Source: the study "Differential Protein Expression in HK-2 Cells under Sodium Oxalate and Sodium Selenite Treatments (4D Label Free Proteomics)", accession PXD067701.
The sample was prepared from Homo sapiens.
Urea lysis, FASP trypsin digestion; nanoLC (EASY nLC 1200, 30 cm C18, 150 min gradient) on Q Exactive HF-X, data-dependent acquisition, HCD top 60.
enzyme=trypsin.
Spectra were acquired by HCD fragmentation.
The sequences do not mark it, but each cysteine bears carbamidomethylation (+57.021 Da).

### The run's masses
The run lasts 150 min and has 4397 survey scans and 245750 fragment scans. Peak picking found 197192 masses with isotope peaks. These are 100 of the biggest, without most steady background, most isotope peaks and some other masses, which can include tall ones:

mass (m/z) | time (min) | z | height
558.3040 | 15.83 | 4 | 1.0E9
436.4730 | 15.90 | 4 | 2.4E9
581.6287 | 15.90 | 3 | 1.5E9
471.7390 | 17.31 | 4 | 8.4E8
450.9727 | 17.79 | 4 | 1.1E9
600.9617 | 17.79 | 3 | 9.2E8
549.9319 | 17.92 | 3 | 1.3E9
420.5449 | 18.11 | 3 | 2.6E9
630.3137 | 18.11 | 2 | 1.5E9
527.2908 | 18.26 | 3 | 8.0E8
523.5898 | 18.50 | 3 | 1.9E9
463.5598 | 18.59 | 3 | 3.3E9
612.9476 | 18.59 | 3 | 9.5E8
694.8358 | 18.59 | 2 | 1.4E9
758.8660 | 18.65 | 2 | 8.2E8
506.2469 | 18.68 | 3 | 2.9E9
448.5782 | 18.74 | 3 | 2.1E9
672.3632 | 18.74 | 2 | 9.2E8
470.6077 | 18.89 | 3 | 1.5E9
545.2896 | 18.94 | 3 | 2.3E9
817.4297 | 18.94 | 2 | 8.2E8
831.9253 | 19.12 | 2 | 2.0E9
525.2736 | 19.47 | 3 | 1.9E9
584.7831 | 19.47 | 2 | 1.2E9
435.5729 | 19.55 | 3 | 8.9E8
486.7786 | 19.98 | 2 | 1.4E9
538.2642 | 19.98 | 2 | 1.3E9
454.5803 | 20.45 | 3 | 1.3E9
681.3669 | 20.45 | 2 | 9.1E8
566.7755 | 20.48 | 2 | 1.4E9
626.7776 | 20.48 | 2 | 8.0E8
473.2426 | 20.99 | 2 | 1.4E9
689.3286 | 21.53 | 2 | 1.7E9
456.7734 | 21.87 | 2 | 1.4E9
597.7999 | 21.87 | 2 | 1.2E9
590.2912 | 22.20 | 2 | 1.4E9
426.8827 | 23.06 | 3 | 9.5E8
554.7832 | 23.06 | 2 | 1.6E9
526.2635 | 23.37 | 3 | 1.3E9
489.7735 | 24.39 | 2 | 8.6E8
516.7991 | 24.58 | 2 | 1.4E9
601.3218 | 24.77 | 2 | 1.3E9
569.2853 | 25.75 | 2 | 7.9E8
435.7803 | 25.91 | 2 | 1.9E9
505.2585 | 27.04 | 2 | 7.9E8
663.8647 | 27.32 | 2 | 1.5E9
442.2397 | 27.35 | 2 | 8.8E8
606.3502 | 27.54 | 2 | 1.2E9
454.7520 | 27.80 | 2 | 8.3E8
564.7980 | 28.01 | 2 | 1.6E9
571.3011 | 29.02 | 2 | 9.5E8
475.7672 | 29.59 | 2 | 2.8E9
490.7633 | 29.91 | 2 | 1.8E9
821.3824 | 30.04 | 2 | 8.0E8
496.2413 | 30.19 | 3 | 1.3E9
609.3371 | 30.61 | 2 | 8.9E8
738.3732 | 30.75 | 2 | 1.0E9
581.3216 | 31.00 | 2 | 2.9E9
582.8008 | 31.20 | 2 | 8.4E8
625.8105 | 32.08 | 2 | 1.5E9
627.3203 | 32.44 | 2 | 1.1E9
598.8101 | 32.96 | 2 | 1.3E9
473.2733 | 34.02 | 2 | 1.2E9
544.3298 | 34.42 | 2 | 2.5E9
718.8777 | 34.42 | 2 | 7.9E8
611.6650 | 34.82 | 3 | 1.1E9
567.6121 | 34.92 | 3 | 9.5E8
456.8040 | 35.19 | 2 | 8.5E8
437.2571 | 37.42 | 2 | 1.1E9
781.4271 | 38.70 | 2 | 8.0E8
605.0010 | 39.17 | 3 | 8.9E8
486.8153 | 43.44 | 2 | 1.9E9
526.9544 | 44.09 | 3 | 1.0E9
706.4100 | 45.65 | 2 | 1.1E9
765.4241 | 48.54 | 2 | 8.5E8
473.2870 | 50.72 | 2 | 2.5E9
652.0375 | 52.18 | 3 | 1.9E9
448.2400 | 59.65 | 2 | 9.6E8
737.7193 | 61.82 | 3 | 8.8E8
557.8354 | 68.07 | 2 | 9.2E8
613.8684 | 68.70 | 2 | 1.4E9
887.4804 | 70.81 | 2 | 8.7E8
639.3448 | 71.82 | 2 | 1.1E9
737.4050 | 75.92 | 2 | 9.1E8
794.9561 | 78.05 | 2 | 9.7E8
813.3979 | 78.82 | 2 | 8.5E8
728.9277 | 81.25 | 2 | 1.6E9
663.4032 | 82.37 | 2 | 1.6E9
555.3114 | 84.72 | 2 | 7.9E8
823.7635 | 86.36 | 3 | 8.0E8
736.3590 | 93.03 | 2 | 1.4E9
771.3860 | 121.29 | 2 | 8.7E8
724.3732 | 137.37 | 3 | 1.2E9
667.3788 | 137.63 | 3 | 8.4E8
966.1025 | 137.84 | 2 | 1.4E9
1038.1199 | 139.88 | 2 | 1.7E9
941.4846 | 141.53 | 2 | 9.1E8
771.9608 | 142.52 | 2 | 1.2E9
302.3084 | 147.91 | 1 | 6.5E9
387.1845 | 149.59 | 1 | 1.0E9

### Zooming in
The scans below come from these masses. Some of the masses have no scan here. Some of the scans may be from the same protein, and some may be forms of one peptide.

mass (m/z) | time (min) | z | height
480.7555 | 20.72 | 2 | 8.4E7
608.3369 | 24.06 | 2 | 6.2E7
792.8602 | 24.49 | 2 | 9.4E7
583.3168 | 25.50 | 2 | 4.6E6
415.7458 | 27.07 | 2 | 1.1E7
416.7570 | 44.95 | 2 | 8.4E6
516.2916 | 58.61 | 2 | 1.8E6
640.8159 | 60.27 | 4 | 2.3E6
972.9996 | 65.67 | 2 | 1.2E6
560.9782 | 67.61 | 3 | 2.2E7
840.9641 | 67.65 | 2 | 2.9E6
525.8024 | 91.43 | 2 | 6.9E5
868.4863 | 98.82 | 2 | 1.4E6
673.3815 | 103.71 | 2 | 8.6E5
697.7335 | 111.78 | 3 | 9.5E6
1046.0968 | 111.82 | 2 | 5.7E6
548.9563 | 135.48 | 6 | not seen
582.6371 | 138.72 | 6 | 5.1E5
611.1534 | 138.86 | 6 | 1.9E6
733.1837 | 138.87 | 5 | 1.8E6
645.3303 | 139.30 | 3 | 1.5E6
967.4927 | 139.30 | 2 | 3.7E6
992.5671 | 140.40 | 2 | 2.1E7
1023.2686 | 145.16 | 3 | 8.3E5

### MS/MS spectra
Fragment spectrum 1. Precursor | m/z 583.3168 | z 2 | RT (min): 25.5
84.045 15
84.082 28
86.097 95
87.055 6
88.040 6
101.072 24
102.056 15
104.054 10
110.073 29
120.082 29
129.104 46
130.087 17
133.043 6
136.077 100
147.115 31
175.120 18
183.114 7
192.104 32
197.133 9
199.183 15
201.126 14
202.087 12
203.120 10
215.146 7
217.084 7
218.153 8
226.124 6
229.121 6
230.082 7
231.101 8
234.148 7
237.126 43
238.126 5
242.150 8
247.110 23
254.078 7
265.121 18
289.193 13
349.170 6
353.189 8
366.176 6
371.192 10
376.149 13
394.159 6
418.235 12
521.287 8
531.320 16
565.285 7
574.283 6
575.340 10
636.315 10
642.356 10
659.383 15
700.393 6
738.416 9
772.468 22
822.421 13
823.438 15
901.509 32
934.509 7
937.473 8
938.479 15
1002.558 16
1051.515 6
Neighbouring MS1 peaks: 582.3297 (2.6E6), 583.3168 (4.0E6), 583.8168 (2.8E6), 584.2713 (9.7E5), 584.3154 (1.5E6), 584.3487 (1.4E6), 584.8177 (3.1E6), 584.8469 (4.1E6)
Peptide call: YTELQLEAAK
Conf.: 99%
Could also be: none found
Annotation: 84.045 -> imm(E-H2O), 84.082 -> imm(K-NH3), 86.097 -> imm(L/I), 101.072 -> imm(Q), 102.056 -> imm(E), 129.104 -> y(1)-H2O, 130.087 -> y(1)-NH3, 136.077 -> imm(Y), 147.115 -> y(1), 201.126 -> y(2)-NH3, 218.153 -> y(2), 231.101 -> internal-TE, 237.126 -> a(2), 247.110 -> b(2)-H2O, 265.121 -> b(2), 289.193 -> y(3), 418.235 -> y(4), 531.320 -> y(5), 642.356 -> y(6)-NH3, 659.383 -> y(6), 772.468 -> y(7), 901.509 -> y(8), 1002.558 -> y(9)

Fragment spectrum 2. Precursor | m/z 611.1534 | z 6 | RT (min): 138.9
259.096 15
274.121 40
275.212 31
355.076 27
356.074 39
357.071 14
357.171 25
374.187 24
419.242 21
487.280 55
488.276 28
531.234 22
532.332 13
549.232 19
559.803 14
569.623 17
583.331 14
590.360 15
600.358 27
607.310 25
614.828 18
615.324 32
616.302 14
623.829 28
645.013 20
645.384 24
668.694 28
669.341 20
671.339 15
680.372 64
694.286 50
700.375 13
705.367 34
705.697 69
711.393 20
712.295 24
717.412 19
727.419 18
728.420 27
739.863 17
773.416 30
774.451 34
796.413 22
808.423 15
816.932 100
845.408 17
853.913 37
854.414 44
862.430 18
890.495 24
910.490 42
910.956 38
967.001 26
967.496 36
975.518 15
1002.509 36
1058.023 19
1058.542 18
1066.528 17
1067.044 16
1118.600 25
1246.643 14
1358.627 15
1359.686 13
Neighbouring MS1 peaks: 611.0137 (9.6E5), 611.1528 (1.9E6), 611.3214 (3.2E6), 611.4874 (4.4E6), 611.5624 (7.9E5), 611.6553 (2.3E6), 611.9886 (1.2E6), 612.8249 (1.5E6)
Peptide call: K[Carbamyl]MALIQMGSVEEAVQALIDLHNHDLGENHHLR
Conf.: 40%
Could also be: none found
Annotation: 374.187 -> b(3), 487.280 -> b(4), 569.623 -> y(14)^3, 583.331 -> b(5)-NH3, 600.358 -> b(5), 607.310 -> y(15)^3, 616.302 -> b(11)^2, 645.013 -> y(16)^3, 668.694 -> y(17)^3, 671.339 -> y(11)^2, 711.393 -> b(6)-NH3, 728.420 -> b(6), 739.863 -> y(12)^2, 796.413 -> y(13)^2, 845.408 -> y(7)-NH3, 853.913 -> y(14)^2, 854.414 -> y(14)^2 13C, 862.430 -> y(7), 967.001 -> y(16)^2, 967.496 -> y(16)^2 13C, 975.518 -> y(8), 1002.509 -> y(17)^2, 1058.023 -> y(18)-NH3^2, 1066.528 -> y(18)^2

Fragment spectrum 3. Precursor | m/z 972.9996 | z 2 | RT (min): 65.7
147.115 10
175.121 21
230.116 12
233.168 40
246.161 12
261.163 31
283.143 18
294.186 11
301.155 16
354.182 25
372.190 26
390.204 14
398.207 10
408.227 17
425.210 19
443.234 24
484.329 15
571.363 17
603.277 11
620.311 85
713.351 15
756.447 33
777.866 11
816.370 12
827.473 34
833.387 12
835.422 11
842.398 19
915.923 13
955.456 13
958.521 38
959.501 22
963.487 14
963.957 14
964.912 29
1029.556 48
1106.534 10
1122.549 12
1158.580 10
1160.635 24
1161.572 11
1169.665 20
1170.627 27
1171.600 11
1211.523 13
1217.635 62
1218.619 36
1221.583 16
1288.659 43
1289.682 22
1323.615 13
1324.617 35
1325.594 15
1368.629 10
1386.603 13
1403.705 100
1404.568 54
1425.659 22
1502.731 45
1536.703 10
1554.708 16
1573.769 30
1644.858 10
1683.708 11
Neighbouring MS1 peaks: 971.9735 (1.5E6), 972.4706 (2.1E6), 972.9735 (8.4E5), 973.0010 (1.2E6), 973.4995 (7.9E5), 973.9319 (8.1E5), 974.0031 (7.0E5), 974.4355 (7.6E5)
Peptide call: AASAAAVDAGMAMAGQSPVLR
Conf.: 99%
Could also be: none found
Annotation: 175.121 -> y(1), 230.116 -> b(3), 283.143 -> b(4)-H2O, 301.155 -> b(4), 354.182 -> b(5)-H2O, 372.190 -> b(5), 425.210 -> b(6)-H2O, 443.234 -> b(6), 484.329 -> y(4), 571.363 -> y(5), 756.447 -> y(7), 827.473 -> y(8), 958.521 -> y(9), 1029.556 -> y(10), 1217.635 -> y(12), 1288.659 -> y(13), 1403.705 -> y(14), 1502.731 -> y(15), 1573.769 -> y(16), 1644.858 -> y(17)

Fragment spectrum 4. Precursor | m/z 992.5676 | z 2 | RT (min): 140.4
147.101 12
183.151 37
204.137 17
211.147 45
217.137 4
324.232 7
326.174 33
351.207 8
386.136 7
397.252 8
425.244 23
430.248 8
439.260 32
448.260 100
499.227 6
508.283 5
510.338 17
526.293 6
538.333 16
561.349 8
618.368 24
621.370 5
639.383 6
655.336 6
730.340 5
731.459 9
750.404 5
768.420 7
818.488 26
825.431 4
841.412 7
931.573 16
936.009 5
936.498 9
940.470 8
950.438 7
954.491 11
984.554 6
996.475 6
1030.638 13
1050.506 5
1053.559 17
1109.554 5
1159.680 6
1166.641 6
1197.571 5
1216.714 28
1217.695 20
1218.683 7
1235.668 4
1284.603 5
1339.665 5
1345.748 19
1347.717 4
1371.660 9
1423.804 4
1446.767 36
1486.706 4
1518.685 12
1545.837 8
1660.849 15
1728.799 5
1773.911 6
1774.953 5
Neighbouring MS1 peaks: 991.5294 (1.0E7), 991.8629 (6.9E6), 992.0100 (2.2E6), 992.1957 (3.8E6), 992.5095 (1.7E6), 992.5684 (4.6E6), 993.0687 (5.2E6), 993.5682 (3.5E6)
Peptide call: LPIDVTEGEVISLGLPFGK
Conf.: 99%
Could also be: none found
Annotation: 183.151 -> a(2), 204.137 -> y(2), 211.147 -> b(2), 324.232 -> b(3), 326.174 -> internal-PID, 351.207 -> y(3), 425.244 -> internal-PIDV, 430.248 -> y(4)-H2O, 439.260 -> b(4), 448.260 -> y(4), 510.338 -> a(5), 526.293 -> internal-PIDVT, 538.333 -> b(5), 561.349 -> y(5), 618.368 -> y(6), 621.370 -> b(6)-H2O, 639.383 -> b(6), 655.336 -> internal-PIDVTE, 731.459 -> y(7), 750.404 -> b(7)-H2O, 768.420 -> b(7), 818.488 -> y(8), 825.431 -> b(8), 931.573 -> y(9), 936.009 -> y(18)^2, 954.491 -> b(9), 1030.638 -> y(10), 1053.559 -> b(10), 1159.680 -> y(11), 1166.641 -> b(11), 1216.714 -> y(12), 1235.668 -> b(12)-H2O, 1345.748 -> y(13), 1423.804 -> b(14)

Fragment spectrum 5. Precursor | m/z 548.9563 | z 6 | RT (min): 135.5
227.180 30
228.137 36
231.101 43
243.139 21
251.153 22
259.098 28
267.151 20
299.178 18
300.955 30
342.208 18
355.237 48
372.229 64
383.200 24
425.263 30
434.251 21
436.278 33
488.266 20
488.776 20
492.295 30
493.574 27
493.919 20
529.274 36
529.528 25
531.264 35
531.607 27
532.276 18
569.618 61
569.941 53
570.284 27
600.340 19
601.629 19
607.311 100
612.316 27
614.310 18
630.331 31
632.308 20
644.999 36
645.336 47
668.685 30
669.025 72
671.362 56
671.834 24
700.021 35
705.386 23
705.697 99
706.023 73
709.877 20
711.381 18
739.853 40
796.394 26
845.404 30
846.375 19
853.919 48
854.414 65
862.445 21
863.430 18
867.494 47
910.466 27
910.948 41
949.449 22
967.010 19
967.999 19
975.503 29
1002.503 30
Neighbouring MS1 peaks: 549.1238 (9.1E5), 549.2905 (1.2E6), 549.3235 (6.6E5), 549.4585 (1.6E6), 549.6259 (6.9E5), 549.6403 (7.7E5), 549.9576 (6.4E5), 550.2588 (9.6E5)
Peptide call: LIQMGSVEEAVQALIDLHNHDLGENHHLR
Conf.: 90%
Could also be: none found
Annotation: 227.180 -> b(2), 342.208 -> internal-LID, 355.237 -> b(3), 425.263 -> y(3), 488.266 -> y(8)^2, 493.574 -> y(12)^3, 531.264 -> y(13)^3, 569.618 -> y(14)^3, 607.311 -> y(15)^3, 612.316 -> b(6)-H2O, 614.310 -> y(10)^2, 630.331 -> b(6), 644.999 -> y(16)^3, 645.336 -> y(16)^3 13C, 668.685 -> y(17)^3, 711.381 -> b(7)-H2O, 739.853 -> y(12)^2, 796.394 -> y(13)^2, 845.404 -> y(7)-NH3, 853.919 -> y(14)^2, 854.414 -> y(14)^2 13C, 862.445 -> y(7), 910.466 -> y(15)^2, 967.010 -> y(16)^2, 975.503 -> y(8), 1002.503 -> y(17)^2

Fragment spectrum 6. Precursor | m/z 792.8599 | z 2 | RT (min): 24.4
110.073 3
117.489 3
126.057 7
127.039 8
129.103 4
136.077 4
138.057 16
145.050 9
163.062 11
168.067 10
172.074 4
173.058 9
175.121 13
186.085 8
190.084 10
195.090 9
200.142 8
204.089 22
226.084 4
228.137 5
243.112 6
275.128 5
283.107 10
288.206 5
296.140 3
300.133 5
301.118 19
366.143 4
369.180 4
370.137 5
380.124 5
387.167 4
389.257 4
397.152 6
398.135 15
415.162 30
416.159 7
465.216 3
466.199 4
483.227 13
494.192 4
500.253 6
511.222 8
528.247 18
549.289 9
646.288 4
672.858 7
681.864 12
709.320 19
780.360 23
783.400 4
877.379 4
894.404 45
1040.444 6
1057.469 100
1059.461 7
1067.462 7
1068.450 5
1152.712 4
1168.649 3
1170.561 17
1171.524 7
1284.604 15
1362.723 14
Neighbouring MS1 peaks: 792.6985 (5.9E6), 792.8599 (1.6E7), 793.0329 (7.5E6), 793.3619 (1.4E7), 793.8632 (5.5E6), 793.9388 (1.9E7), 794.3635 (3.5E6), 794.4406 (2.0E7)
Peptide call: DGQNIYNACCTLR
Conf.: 99%
Could also be: none found
Annotation: 136.077 -> imm(Y), 173.058 -> b(2), 175.121 -> y(1), 200.142 -> internal-NI-CO, 228.137 -> internal-NI, 243.112 -> internal-QN, 283.107 -> b(3)-H2O, 288.206 -> y(2), 300.133 -> internal-GQN, 301.118 -> b(3), 387.167 -> a(4), 389.257 -> y(3), 397.152 -> b(4)-H2O, 398.135 -> b(4)-NH3, 415.162 -> b(4), 500.253 -> a(5), 511.222 -> b(5)-NH3, 528.247 -> b(5), 549.289 -> y(4), 709.320 -> y(5), 780.360 -> y(6), 877.379 -> y(7)-NH3, 894.404 -> y(7), 1040.444 -> y(8)-NH3, 1057.469 -> y(8), 1170.561 -> y(9), 1284.604 -> y(10)

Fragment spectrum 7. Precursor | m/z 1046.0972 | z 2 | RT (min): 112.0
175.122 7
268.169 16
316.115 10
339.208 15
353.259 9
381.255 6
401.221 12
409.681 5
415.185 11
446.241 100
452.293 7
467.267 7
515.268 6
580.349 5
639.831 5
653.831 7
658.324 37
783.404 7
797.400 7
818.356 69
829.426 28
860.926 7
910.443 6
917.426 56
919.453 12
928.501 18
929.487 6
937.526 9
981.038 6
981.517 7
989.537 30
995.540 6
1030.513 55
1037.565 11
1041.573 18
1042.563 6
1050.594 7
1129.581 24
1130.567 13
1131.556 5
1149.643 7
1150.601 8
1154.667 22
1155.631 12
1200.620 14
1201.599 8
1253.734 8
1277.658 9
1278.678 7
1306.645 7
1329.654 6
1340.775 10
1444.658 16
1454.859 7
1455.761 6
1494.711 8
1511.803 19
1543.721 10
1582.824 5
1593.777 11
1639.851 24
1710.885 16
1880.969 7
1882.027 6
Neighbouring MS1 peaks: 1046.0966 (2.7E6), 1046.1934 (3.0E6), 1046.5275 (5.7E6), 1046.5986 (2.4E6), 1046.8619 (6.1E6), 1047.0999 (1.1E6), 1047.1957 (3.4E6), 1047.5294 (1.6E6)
Peptide call: IPGLAGAGNSVLLVSNLNPER
Conf.: 99%
Could also be: none found
Annotation: 175.122 -> y(1), 268.169 -> b(3), 339.208 -> internal-PGLA, 353.259 -> a(4), 381.255 -> b(4), 401.221 -> y(3), 452.293 -> b(5), 467.267 -> internal-PGLAGA, 515.268 -> y(4), 580.349 -> b(7), 783.404 -> y(15)-NH3^2, 829.426 -> y(7), 928.501 -> y(8), 937.526 -> b(11), 981.038 -> y(20)-NH3^2, 989.537 -> y(20)^2, 1037.565 -> precursor-NH3^2, 1041.573 -> y(9), 1050.594 -> b(12), 1154.667 -> y(10), 1253.734 -> y(11), 1340.775 -> y(12), 1511.803 -> y(14), 1582.824 -> y(15), 1639.851 -> y(16), 1710.885 -> y(17)

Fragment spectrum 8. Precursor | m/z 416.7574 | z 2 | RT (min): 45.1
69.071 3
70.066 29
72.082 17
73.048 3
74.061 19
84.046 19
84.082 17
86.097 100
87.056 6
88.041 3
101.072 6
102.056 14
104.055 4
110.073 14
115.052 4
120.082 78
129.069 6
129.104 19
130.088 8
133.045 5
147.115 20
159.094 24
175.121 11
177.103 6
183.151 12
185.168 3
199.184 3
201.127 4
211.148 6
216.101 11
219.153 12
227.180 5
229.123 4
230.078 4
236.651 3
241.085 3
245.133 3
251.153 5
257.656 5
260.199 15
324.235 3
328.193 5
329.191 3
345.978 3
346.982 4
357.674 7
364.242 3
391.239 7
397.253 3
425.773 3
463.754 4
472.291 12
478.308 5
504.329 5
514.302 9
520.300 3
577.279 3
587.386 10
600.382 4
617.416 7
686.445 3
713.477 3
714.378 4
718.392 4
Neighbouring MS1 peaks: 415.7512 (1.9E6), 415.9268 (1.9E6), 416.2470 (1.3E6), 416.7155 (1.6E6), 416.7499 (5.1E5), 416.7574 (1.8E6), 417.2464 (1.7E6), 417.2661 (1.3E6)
Peptide call: TNILMLK
Conf.: 40%
Could also be: TNLLMLK (confidence 40%)
Annotation, taking the likeliest candidate: 74.061 -> a(1), 84.082 -> imm(K-NH3), 86.097 -> imm(L/I), 87.056 -> imm(N), 104.055 -> imm(M), 129.104 -> y(1)-H2O, 130.088 -> y(1)-NH3, 147.115 -> y(1), 216.101 -> b(2), 260.199 -> y(2), 329.191 -> b(3), 391.239 -> y(3), 504.329 -> y(4), 600.382 -> y(5)-NH3, 617.416 -> y(5)

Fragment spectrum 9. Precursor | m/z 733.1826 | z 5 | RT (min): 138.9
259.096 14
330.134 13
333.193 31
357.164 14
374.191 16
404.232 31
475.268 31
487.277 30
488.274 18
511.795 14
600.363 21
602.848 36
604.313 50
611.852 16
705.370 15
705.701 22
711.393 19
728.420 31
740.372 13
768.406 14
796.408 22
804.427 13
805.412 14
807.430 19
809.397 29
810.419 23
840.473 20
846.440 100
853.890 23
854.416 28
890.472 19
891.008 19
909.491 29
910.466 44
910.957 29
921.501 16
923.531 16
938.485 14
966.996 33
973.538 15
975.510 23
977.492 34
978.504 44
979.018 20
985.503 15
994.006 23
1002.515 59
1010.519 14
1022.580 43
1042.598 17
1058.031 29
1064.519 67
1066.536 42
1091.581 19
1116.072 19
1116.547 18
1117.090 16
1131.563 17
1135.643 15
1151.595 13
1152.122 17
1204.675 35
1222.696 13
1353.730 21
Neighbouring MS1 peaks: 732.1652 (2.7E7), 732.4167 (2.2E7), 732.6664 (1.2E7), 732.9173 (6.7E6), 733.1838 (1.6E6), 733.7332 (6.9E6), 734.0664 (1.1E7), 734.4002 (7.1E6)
Peptide call: K[Carbamyl]MALIQMGSVEEAVQALIDLHNHDLGENHHLR
Conf.: 40%
Could also be: none found
Annotation: 330.134 -> internal-EEA, 357.164 -> b(3)-NH3, 374.191 -> b(3), 487.277 -> b(4), 600.363 -> b(5), 711.393 -> b(6)-NH3, 728.420 -> b(6), 796.408 -> y(13)^2, 805.412 -> y(6), 910.466 -> y(15)^2, 966.996 -> y(16)^2, 975.510 -> y(8), 978.504 -> b(18)^2, 985.503 -> b(9)-H2O, 994.006 -> y(17)-NH3^2, 1002.515 -> y(17)^2, 1058.031 -> y(18)-NH3^2, 1066.536 -> y(18)^2, 1116.072 -> y(19)^2, 1151.595 -> y(20)^2, 1152.122 -> b(21)-H2O^2

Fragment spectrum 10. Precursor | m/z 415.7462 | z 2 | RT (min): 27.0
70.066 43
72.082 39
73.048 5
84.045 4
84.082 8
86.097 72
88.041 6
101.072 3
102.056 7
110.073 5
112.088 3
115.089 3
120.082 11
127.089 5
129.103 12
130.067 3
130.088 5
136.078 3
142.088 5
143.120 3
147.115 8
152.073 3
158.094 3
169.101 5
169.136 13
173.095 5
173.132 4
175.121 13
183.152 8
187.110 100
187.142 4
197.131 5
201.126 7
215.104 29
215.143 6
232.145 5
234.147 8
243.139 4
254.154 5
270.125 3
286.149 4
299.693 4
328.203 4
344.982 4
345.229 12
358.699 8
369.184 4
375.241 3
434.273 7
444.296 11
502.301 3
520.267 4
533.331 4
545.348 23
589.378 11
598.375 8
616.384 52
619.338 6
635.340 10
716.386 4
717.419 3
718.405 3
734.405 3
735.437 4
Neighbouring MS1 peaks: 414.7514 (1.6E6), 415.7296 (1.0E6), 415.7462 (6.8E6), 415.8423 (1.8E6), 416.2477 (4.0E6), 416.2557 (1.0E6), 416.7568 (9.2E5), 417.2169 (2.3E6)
Peptide call: DVATVLGR
Conf.: 99%
Could also be: none found
Annotation: 72.082 -> imm(V), 86.097 -> imm(L/I), 88.041 -> a(1), 112.088 -> imm(R-NH3), 158.094 -> y(1)-NH3, 173.095 -> internal-AT, 173.132 -> internal-TV-CO, 175.121 -> y(1), 187.110 -> a(2), 201.126 -> internal-TV, 215.104 -> b(2), 232.145 -> y(2), 299.693 -> y(6)-H2O^2, 328.203 -> y(3)-NH3, 345.229 -> y(3), 369.184 -> b(4)-H2O, 444.296 -> y(4), 545.348 -> y(5), 598.375 -> y(6)-H2O, 616.384 -> y(6)

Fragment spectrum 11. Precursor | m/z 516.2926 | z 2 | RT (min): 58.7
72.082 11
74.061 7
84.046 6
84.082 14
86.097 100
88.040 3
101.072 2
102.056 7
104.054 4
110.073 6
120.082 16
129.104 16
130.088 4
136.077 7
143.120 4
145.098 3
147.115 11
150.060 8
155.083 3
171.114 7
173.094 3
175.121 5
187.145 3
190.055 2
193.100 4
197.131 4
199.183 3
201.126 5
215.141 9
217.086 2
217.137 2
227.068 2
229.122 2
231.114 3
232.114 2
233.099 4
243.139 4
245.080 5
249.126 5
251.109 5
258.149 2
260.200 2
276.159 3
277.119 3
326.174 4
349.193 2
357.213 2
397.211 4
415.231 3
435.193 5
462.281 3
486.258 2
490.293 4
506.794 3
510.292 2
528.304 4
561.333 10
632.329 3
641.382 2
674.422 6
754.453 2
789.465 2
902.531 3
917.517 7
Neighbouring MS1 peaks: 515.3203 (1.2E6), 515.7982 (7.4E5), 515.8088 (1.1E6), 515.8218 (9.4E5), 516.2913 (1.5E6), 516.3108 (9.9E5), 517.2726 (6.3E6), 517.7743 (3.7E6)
Peptide call: EDLLATLEK
Conf.: 90%
Could also be: none found
Annotation: 74.061 -> imm(T), 84.046 -> imm(E-H2O), 84.082 -> imm(K-NH3), 86.097 -> imm(L/I), 88.040 -> imm(D), 102.056 -> a(1), 129.104 -> y(1)-H2O, 130.088 -> y(1)-NH3, 147.115 -> y(1), 217.086 -> a(2), 227.068 -> b(2)-H2O, 245.080 -> b(2), 258.149 -> y(2)-H2O, 276.159 -> y(2), 490.293 -> y(4), 561.333 -> y(5), 674.422 -> y(6), 902.531 -> y(8)

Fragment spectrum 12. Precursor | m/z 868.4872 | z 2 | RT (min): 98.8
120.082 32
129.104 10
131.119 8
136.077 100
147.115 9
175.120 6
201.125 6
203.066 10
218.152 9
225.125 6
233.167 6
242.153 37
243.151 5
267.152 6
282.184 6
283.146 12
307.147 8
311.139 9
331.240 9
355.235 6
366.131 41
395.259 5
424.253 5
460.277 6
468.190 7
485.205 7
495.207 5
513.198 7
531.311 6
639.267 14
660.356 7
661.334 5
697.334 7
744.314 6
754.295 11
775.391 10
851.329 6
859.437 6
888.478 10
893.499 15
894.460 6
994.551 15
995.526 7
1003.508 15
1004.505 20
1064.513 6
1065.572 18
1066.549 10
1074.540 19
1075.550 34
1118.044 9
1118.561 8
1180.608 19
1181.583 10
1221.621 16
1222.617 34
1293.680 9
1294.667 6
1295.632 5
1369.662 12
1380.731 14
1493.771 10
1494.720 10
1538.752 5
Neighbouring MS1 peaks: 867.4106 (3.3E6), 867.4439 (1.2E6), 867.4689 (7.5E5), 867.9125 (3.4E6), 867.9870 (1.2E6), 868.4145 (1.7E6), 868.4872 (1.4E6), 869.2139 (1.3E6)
Peptide call: VAAISLM[Oxidation]FSTGSLIGPR
Conf.: 90%
Could also be: none found
Annotation: 120.082 -> imm(F), 175.120 -> y(1), 242.153 -> b(3), 355.235 -> b(4), 424.253 -> b(5)-H2O, 1181.583 -> b(12), 1294.667 -> b(13)

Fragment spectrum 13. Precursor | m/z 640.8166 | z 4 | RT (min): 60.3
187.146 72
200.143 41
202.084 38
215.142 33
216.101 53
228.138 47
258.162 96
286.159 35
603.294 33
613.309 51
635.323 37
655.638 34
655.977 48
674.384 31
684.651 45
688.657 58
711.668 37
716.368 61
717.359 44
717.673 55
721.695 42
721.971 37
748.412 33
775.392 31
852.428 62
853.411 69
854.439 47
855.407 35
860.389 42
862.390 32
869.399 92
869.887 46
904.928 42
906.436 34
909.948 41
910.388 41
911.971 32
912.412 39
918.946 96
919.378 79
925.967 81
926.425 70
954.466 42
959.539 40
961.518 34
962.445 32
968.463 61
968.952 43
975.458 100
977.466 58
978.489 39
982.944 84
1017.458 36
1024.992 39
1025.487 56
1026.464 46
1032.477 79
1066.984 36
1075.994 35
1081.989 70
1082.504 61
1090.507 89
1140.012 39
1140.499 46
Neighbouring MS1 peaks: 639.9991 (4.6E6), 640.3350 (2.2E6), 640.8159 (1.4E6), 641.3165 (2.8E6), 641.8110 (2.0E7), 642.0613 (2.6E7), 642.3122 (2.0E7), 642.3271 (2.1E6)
Peptide call: no confident match

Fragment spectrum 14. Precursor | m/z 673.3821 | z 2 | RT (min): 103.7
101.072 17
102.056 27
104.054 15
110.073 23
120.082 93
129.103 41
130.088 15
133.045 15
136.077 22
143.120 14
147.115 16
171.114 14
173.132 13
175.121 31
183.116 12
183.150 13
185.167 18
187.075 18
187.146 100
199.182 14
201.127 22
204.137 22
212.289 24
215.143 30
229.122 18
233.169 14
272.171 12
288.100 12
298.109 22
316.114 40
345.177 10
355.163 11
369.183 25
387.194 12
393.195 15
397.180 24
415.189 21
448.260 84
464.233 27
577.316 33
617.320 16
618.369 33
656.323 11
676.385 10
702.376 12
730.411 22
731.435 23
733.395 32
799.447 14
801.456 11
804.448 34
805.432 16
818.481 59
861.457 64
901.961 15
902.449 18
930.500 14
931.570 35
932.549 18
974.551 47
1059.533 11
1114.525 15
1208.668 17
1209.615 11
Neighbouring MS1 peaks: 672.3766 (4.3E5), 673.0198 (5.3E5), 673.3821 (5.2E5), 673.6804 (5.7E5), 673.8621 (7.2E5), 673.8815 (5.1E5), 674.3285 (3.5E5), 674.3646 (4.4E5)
Relative to scan 4, this peptide measures about 638.37 Da lighter. Recurring here: scan 4's y(2), y(4), y(6), y(8) and y(9). Shifted by that mass: that scan's b(9) to 316.114 (b(3) here), b(10) to 415.189 (b(4) here).
Peptide call: EGEVISLGLPFGK
Conf.: 99%
Could also be: none found
Annotation: 102.056 -> a(1), 120.082 -> imm(F), 129.103 -> y(1)-H2O, 130.088 -> y(1)-NH3, 147.115 -> y(1), 187.075 -> b(2), 204.137 -> y(2), 298.109 -> b(3)-H2O, 316.114 -> b(3), 387.194 -> a(4), 397.180 -> b(4)-H2O, 415.189 -> b(4), 448.260 -> y(4), 618.369 -> y(6), 731.435 -> y(7), 801.456 -> y(8)-NH3, 818.481 -> y(8), 931.570 -> y(9)

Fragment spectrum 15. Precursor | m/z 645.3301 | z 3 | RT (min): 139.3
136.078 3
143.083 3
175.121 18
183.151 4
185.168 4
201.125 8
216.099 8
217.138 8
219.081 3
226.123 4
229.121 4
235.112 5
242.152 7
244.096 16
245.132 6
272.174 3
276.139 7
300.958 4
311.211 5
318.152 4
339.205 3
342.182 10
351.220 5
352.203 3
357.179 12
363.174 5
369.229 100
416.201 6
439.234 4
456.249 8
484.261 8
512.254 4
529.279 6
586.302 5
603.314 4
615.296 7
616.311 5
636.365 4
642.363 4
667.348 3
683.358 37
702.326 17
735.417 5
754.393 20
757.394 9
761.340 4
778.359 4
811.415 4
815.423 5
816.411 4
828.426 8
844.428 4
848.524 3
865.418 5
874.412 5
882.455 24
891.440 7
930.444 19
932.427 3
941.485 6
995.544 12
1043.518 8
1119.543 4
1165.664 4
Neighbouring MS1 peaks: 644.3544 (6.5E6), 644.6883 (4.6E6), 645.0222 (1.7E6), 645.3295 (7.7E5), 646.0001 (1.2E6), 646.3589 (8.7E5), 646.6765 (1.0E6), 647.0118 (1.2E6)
Peptide call: GAFSPFGNIIDLSMDPPR
Conf.: 99%
Could also be: none found
Annotation: 175.121 -> y(1), 272.174 -> y(2), 276.139 -> b(3), 351.220 -> y(3)-H2O, 352.203 -> y(3)-NH3, 363.174 -> b(4), 369.229 -> y(3), 484.261 -> y(4), 529.279 -> internal-PFGNI, 615.296 -> y(5), 642.363 -> internal-PFGNII, 702.326 -> y(6), 761.340 -> b(8)-NH3, 778.359 -> b(8), 815.423 -> y(7), 874.412 -> b(9)-NH3, 891.440 -> b(9), 930.444 -> y(8), 1043.518 -> y(9), 1119.543 -> b(11)
Likely interfering peptide: NEIVFPAGILQAPFYTR [z=3] - 244.096 -> b(2), 357.179 -> b(3), 439.234 -> y(3), 456.249 -> b(4), 586.302 -> y(4), 683.358 -> y(5), 754.393 -> y(6), 882.455 -> y(7), 995.544 -> y(8)

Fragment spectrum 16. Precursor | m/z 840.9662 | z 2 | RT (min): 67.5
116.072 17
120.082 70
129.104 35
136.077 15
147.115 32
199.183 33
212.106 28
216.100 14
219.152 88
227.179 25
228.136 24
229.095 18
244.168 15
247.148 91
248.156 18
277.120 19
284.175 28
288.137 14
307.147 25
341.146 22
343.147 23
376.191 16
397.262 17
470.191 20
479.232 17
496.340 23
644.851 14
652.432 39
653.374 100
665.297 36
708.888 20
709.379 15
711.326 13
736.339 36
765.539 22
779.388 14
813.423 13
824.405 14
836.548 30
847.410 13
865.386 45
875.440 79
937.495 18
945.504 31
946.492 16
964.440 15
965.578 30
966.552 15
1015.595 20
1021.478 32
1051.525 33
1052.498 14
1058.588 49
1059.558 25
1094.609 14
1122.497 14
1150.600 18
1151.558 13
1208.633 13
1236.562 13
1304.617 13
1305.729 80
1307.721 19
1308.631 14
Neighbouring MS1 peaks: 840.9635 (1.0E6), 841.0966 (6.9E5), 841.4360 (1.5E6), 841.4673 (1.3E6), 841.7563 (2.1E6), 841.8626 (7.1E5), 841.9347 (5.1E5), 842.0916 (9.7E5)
Peptide call: VFEPNEEALGVVLHK
Conf.: 99%
Could also be: none found
Annotation: 120.082 -> imm(F), 129.104 -> y(1)-H2O, 147.115 -> y(1), 219.152 -> a(2), 247.148 -> b(2), 284.175 -> y(2), 376.191 -> b(3), 397.262 -> y(3), 470.191 -> internal-EPNE, 496.340 -> y(4), 644.851 -> y(12)-NH3^2, 652.432 -> y(6), 653.374 -> y(12)^2, 708.888 -> y(13)-H2O^2, 709.379 -> y(13)-NH3^2, 836.548 -> y(8), 965.578 -> y(9), 1305.729 -> y(12)

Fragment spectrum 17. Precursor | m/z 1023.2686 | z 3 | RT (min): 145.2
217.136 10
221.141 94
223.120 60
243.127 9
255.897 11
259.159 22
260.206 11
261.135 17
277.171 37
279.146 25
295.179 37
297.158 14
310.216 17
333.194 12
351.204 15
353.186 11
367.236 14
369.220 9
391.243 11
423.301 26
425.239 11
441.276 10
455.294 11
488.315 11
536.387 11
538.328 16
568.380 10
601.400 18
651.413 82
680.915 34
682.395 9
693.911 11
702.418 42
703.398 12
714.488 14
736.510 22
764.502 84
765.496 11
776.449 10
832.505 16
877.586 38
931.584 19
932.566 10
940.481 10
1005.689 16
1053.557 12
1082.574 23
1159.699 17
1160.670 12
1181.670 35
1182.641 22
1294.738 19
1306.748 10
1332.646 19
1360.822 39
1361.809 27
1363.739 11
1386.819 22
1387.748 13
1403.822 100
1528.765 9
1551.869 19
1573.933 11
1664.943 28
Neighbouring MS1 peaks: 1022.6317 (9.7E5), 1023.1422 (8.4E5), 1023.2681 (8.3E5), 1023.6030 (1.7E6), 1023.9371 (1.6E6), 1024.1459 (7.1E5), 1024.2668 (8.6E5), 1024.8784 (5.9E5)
Peptide call: KLPIDVTEGEVISLGLPFGK[Carbamyl]VTNLLMLK
Conf.: 40%
Could also be: none found
Annotation: 391.243 -> y(3), 682.395 -> b(13)-H2O^2, 693.911 -> y(12)-NH3^2, 702.418 -> y(12)^2, 776.449 -> b(15)^2, 832.505 -> y(7), 931.584 -> y(8), 1082.574 -> b(10), 1159.699 -> y(10), 1160.670 -> b(22)-NH3^2, 1181.670 -> b(11), 1294.738 -> b(12), 1306.748 -> y(11), 1363.739 -> b(13)-H2O, 1386.819 -> y(12)-NH3, 1403.822 -> y(12), 1551.869 -> b(15), 1573.933 -> y(14), 1664.943 -> b(16)

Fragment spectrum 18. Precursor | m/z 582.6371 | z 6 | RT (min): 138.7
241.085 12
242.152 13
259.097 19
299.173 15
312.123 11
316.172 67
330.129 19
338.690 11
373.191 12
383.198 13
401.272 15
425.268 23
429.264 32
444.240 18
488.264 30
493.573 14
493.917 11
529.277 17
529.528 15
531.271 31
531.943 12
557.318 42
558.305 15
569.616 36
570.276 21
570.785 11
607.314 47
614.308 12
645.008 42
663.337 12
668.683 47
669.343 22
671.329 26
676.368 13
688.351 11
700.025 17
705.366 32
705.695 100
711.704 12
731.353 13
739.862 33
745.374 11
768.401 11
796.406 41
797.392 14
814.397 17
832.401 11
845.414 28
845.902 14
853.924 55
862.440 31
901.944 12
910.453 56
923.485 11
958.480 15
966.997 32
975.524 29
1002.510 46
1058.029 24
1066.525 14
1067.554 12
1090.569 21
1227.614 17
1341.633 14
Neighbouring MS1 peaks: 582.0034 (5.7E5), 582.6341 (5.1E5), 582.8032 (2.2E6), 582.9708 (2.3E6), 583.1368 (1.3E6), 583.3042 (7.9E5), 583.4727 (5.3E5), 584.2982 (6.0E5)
Relative to scan 5, this peptide measures about 202.08 Da heavier. Shared peaks include scan 5's y(14)^2, y(14)^3, y(15)^2, y(15)^3, y(16)^2, y(16)^3, y(17)^2 and y(17)^3. Moved by the same mass: scan 5's b(2) to 429.264 (b(4) here), b(3) to 557.318 (b(5) here), b(6) to 832.401 (b(8) here).
Peptide call: MALIQMGSVEEAVQALIDLHNHDLGENHHLR
Conf.: 99%
Could also be: none found
Annotation: 241.085 -> internal-EE-H2O, 242.152 -> internal-IQ, 259.097 -> internal-EE, 299.173 -> internal-AVQ, 316.172 -> b(3), 338.690 -> y(5)^2, 373.191 -> internal-IQM, 425.268 -> y(3), 429.264 -> b(4), 488.264 -> y(8)^2, 493.573 -> y(12)^3, 531.271 -> y(13)^3, 557.318 -> b(5), 569.616 -> y(14)^3, 607.314 -> y(15)^3, 614.308 -> y(10)^2, 645.008 -> y(16)^3, 668.683 -> y(17)^3, 671.329 -> y(11)^2, 676.368 -> y(5), 688.351 -> b(6), 731.353 -> y(12)-NH3^2, 739.862 -> y(12)^2, 745.374 -> b(7), 796.406 -> y(13)^2, 814.397 -> b(8)-H2O, 832.401 -> b(8), 845.414 -> y(7)-NH3, 853.924 -> y(14)^2, 862.440 -> y(7), 901.944 -> y(15)-NH3^2, 910.453 -> y(15)^2, 958.480 -> y(8)-NH3, 966.997 -> y(16)^2, 975.524 -> y(8), 1002.510 -> y(17)^2, 1058.029 -> y(18)-NH3^2, 1066.525 -> y(18)^2, 1090.569 -> y(9), 1227.614 -> y(10), 1341.633 -> y(11)

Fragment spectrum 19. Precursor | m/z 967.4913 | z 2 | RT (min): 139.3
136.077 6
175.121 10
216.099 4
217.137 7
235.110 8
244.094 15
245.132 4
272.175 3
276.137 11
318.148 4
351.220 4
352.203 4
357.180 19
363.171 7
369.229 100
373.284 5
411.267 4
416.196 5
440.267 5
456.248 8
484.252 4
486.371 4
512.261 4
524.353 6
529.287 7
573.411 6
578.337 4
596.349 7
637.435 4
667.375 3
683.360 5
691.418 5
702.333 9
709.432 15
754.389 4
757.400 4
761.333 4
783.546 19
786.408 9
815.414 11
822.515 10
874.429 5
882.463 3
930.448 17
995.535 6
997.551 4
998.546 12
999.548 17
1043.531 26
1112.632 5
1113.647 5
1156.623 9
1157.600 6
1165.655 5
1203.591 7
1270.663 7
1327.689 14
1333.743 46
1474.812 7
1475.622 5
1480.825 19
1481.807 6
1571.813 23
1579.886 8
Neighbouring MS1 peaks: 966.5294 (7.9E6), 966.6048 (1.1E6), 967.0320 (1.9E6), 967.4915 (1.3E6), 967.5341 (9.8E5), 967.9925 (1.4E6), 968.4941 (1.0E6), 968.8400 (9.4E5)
The same neutral mass as scan 15, in a different charge state and at about the same time. Shared peaks include that scan's y(1), y(2), y(3), y(4), y(6), y(7), y(8) and y(9).
Peptide call: GAFSPFGNIIDLSMDPPR
Conf.: 99%
Could also be: none found
Annotation: 175.121 -> y(1), 217.137 -> internal-PF-CO, 235.110 -> internal-FS, 245.132 -> internal-PF, 272.175 -> y(2), 276.137 -> b(3), 351.220 -> y(3)-H2O, 352.203 -> y(3)-NH3, 363.171 -> b(4), 369.229 -> y(3), 416.196 -> internal-PFGN, 456.248 -> internal-NIID, 484.252 -> y(4), 529.287 -> internal-PFGNI, 702.333 -> y(6), 761.333 -> b(8)-NH3, 786.408 -> y(14)^2, 815.414 -> y(7), 930.448 -> y(8), 1043.531 -> y(9), 1156.623 -> y(10), 1270.663 -> y(11), 1327.689 -> y(12), 1571.813 -> y(14)

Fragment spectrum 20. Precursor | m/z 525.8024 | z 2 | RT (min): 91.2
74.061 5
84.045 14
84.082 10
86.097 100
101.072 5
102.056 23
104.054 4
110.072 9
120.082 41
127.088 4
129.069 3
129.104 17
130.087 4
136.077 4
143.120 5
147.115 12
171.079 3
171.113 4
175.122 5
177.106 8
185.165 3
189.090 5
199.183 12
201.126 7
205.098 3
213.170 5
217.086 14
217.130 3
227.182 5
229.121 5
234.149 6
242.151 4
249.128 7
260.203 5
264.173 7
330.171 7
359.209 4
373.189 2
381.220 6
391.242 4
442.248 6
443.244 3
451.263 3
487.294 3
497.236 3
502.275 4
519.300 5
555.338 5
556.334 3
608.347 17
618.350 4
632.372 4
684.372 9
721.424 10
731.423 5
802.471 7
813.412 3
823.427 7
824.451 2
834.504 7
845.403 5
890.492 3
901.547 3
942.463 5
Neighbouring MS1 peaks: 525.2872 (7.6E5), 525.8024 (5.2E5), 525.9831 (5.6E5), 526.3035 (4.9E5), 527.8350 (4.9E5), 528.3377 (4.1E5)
Peptide call: TDLLGGLFSK
Conf.: 99%
Could also be: none found
Annotation: 74.061 -> a(1), 84.082 -> imm(K-NH3), 86.097 -> imm(L/I), 120.082 -> imm(F), 129.104 -> y(1)-H2O, 130.087 -> y(1)-NH3, 147.115 -> y(1), 189.090 -> a(2), 201.126 -> internal-DL-CO, 217.086 -> b(2), 229.121 -> internal-DL, 234.149 -> y(2), 330.171 -> b(3), 381.220 -> y(3), 608.347 -> y(6), 721.424 -> y(7)

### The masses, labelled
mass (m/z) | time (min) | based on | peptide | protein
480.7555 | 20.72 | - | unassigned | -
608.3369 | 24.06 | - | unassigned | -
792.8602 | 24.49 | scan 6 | DGQNIYNACCTLR | PTBP1 (or a close relative)
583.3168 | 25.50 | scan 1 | YTELQLEAAK | RBM26
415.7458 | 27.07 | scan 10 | DVATVLGR | NCSTN
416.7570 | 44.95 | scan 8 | TNILMLK (only a guess) | PTBP1 (or a close relative), if the peptide is right
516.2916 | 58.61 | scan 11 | EDLLATLEK | NCSTN
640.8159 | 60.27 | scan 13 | unassigned | -
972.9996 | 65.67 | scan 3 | AASAAAVDAGMAMAGQSPVLR | PTBP1
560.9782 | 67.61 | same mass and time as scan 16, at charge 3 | VFEPNEEALGVVLHK | TIMM44
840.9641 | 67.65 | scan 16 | VFEPNEEALGVVLHK | TIMM44
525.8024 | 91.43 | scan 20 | TDLLGGLFSK | TIMM44
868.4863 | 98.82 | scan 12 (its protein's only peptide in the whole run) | VAAISLM[Oxidation]FSTGSLIGPR | LIPH (rests on one peptide)
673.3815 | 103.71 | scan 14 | EGEVISLGLPFGK | PTBP1
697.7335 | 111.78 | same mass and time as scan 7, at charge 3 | IPGLAGAGNSVLLVSNLNPER | PTBP1
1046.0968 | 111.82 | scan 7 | IPGLAGAGNSVLLVSNLNPER | PTBP1
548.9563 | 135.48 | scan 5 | LIQMGSVEEAVQALIDLHNHDLGENHHLR | PTBP1
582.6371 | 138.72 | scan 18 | MALIQMGSVEEAVQALIDLHNHDLGENHHLR | PTBP1
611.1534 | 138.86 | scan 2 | K[Carbamyl]MALIQMGSVEEAVQALIDLHNHDLGENHHLR (only a guess) | PTBP1, if the peptide is right
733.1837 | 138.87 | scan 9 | K[Carbamyl]MALIQMGSVEEAVQALIDLHNHDLGENHHLR (only a guess) | PTBP1, if the peptide is right
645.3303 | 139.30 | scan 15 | GAFSPFGNIIDLSMDPPR | NELFE
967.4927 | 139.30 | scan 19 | GAFSPFGNIIDLSMDPPR | NELFE
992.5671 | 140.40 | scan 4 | LPIDVTEGEVISLGLPFGK | PTBP1
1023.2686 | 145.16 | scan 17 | KLPIDVTEGEVISLGLPFGK[Carbamyl]VTNLLMLK (only a guess) | PTBP1, if the peptide is right

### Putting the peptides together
- Scans 3, 4, 5, 6, 7, 14 and 18: 7 peptides of Polypyrimidine tract-binding protein 1 (PTBP1, P26599). These scans cover residues 66-84, 165-185, 242-254, 354-374 and 519-549 of its 557 residues. 1 of the peptides could also come from a close relative. Scans 2, 8, 9 and 17 may belong here too.
- Scans 10 and 11: 2 peptides of Nicastrin (NCSTN, Q92542). These scans cover residues 395-403 and 489-496 of its 709 residues.
- Scans 16 and 20: 2 peptides of Mitochondrial import inner membrane translocase subunit TIM44 (TIMM44, O43615). These scans cover residues 223-237 and 284-293 of its 452 residues.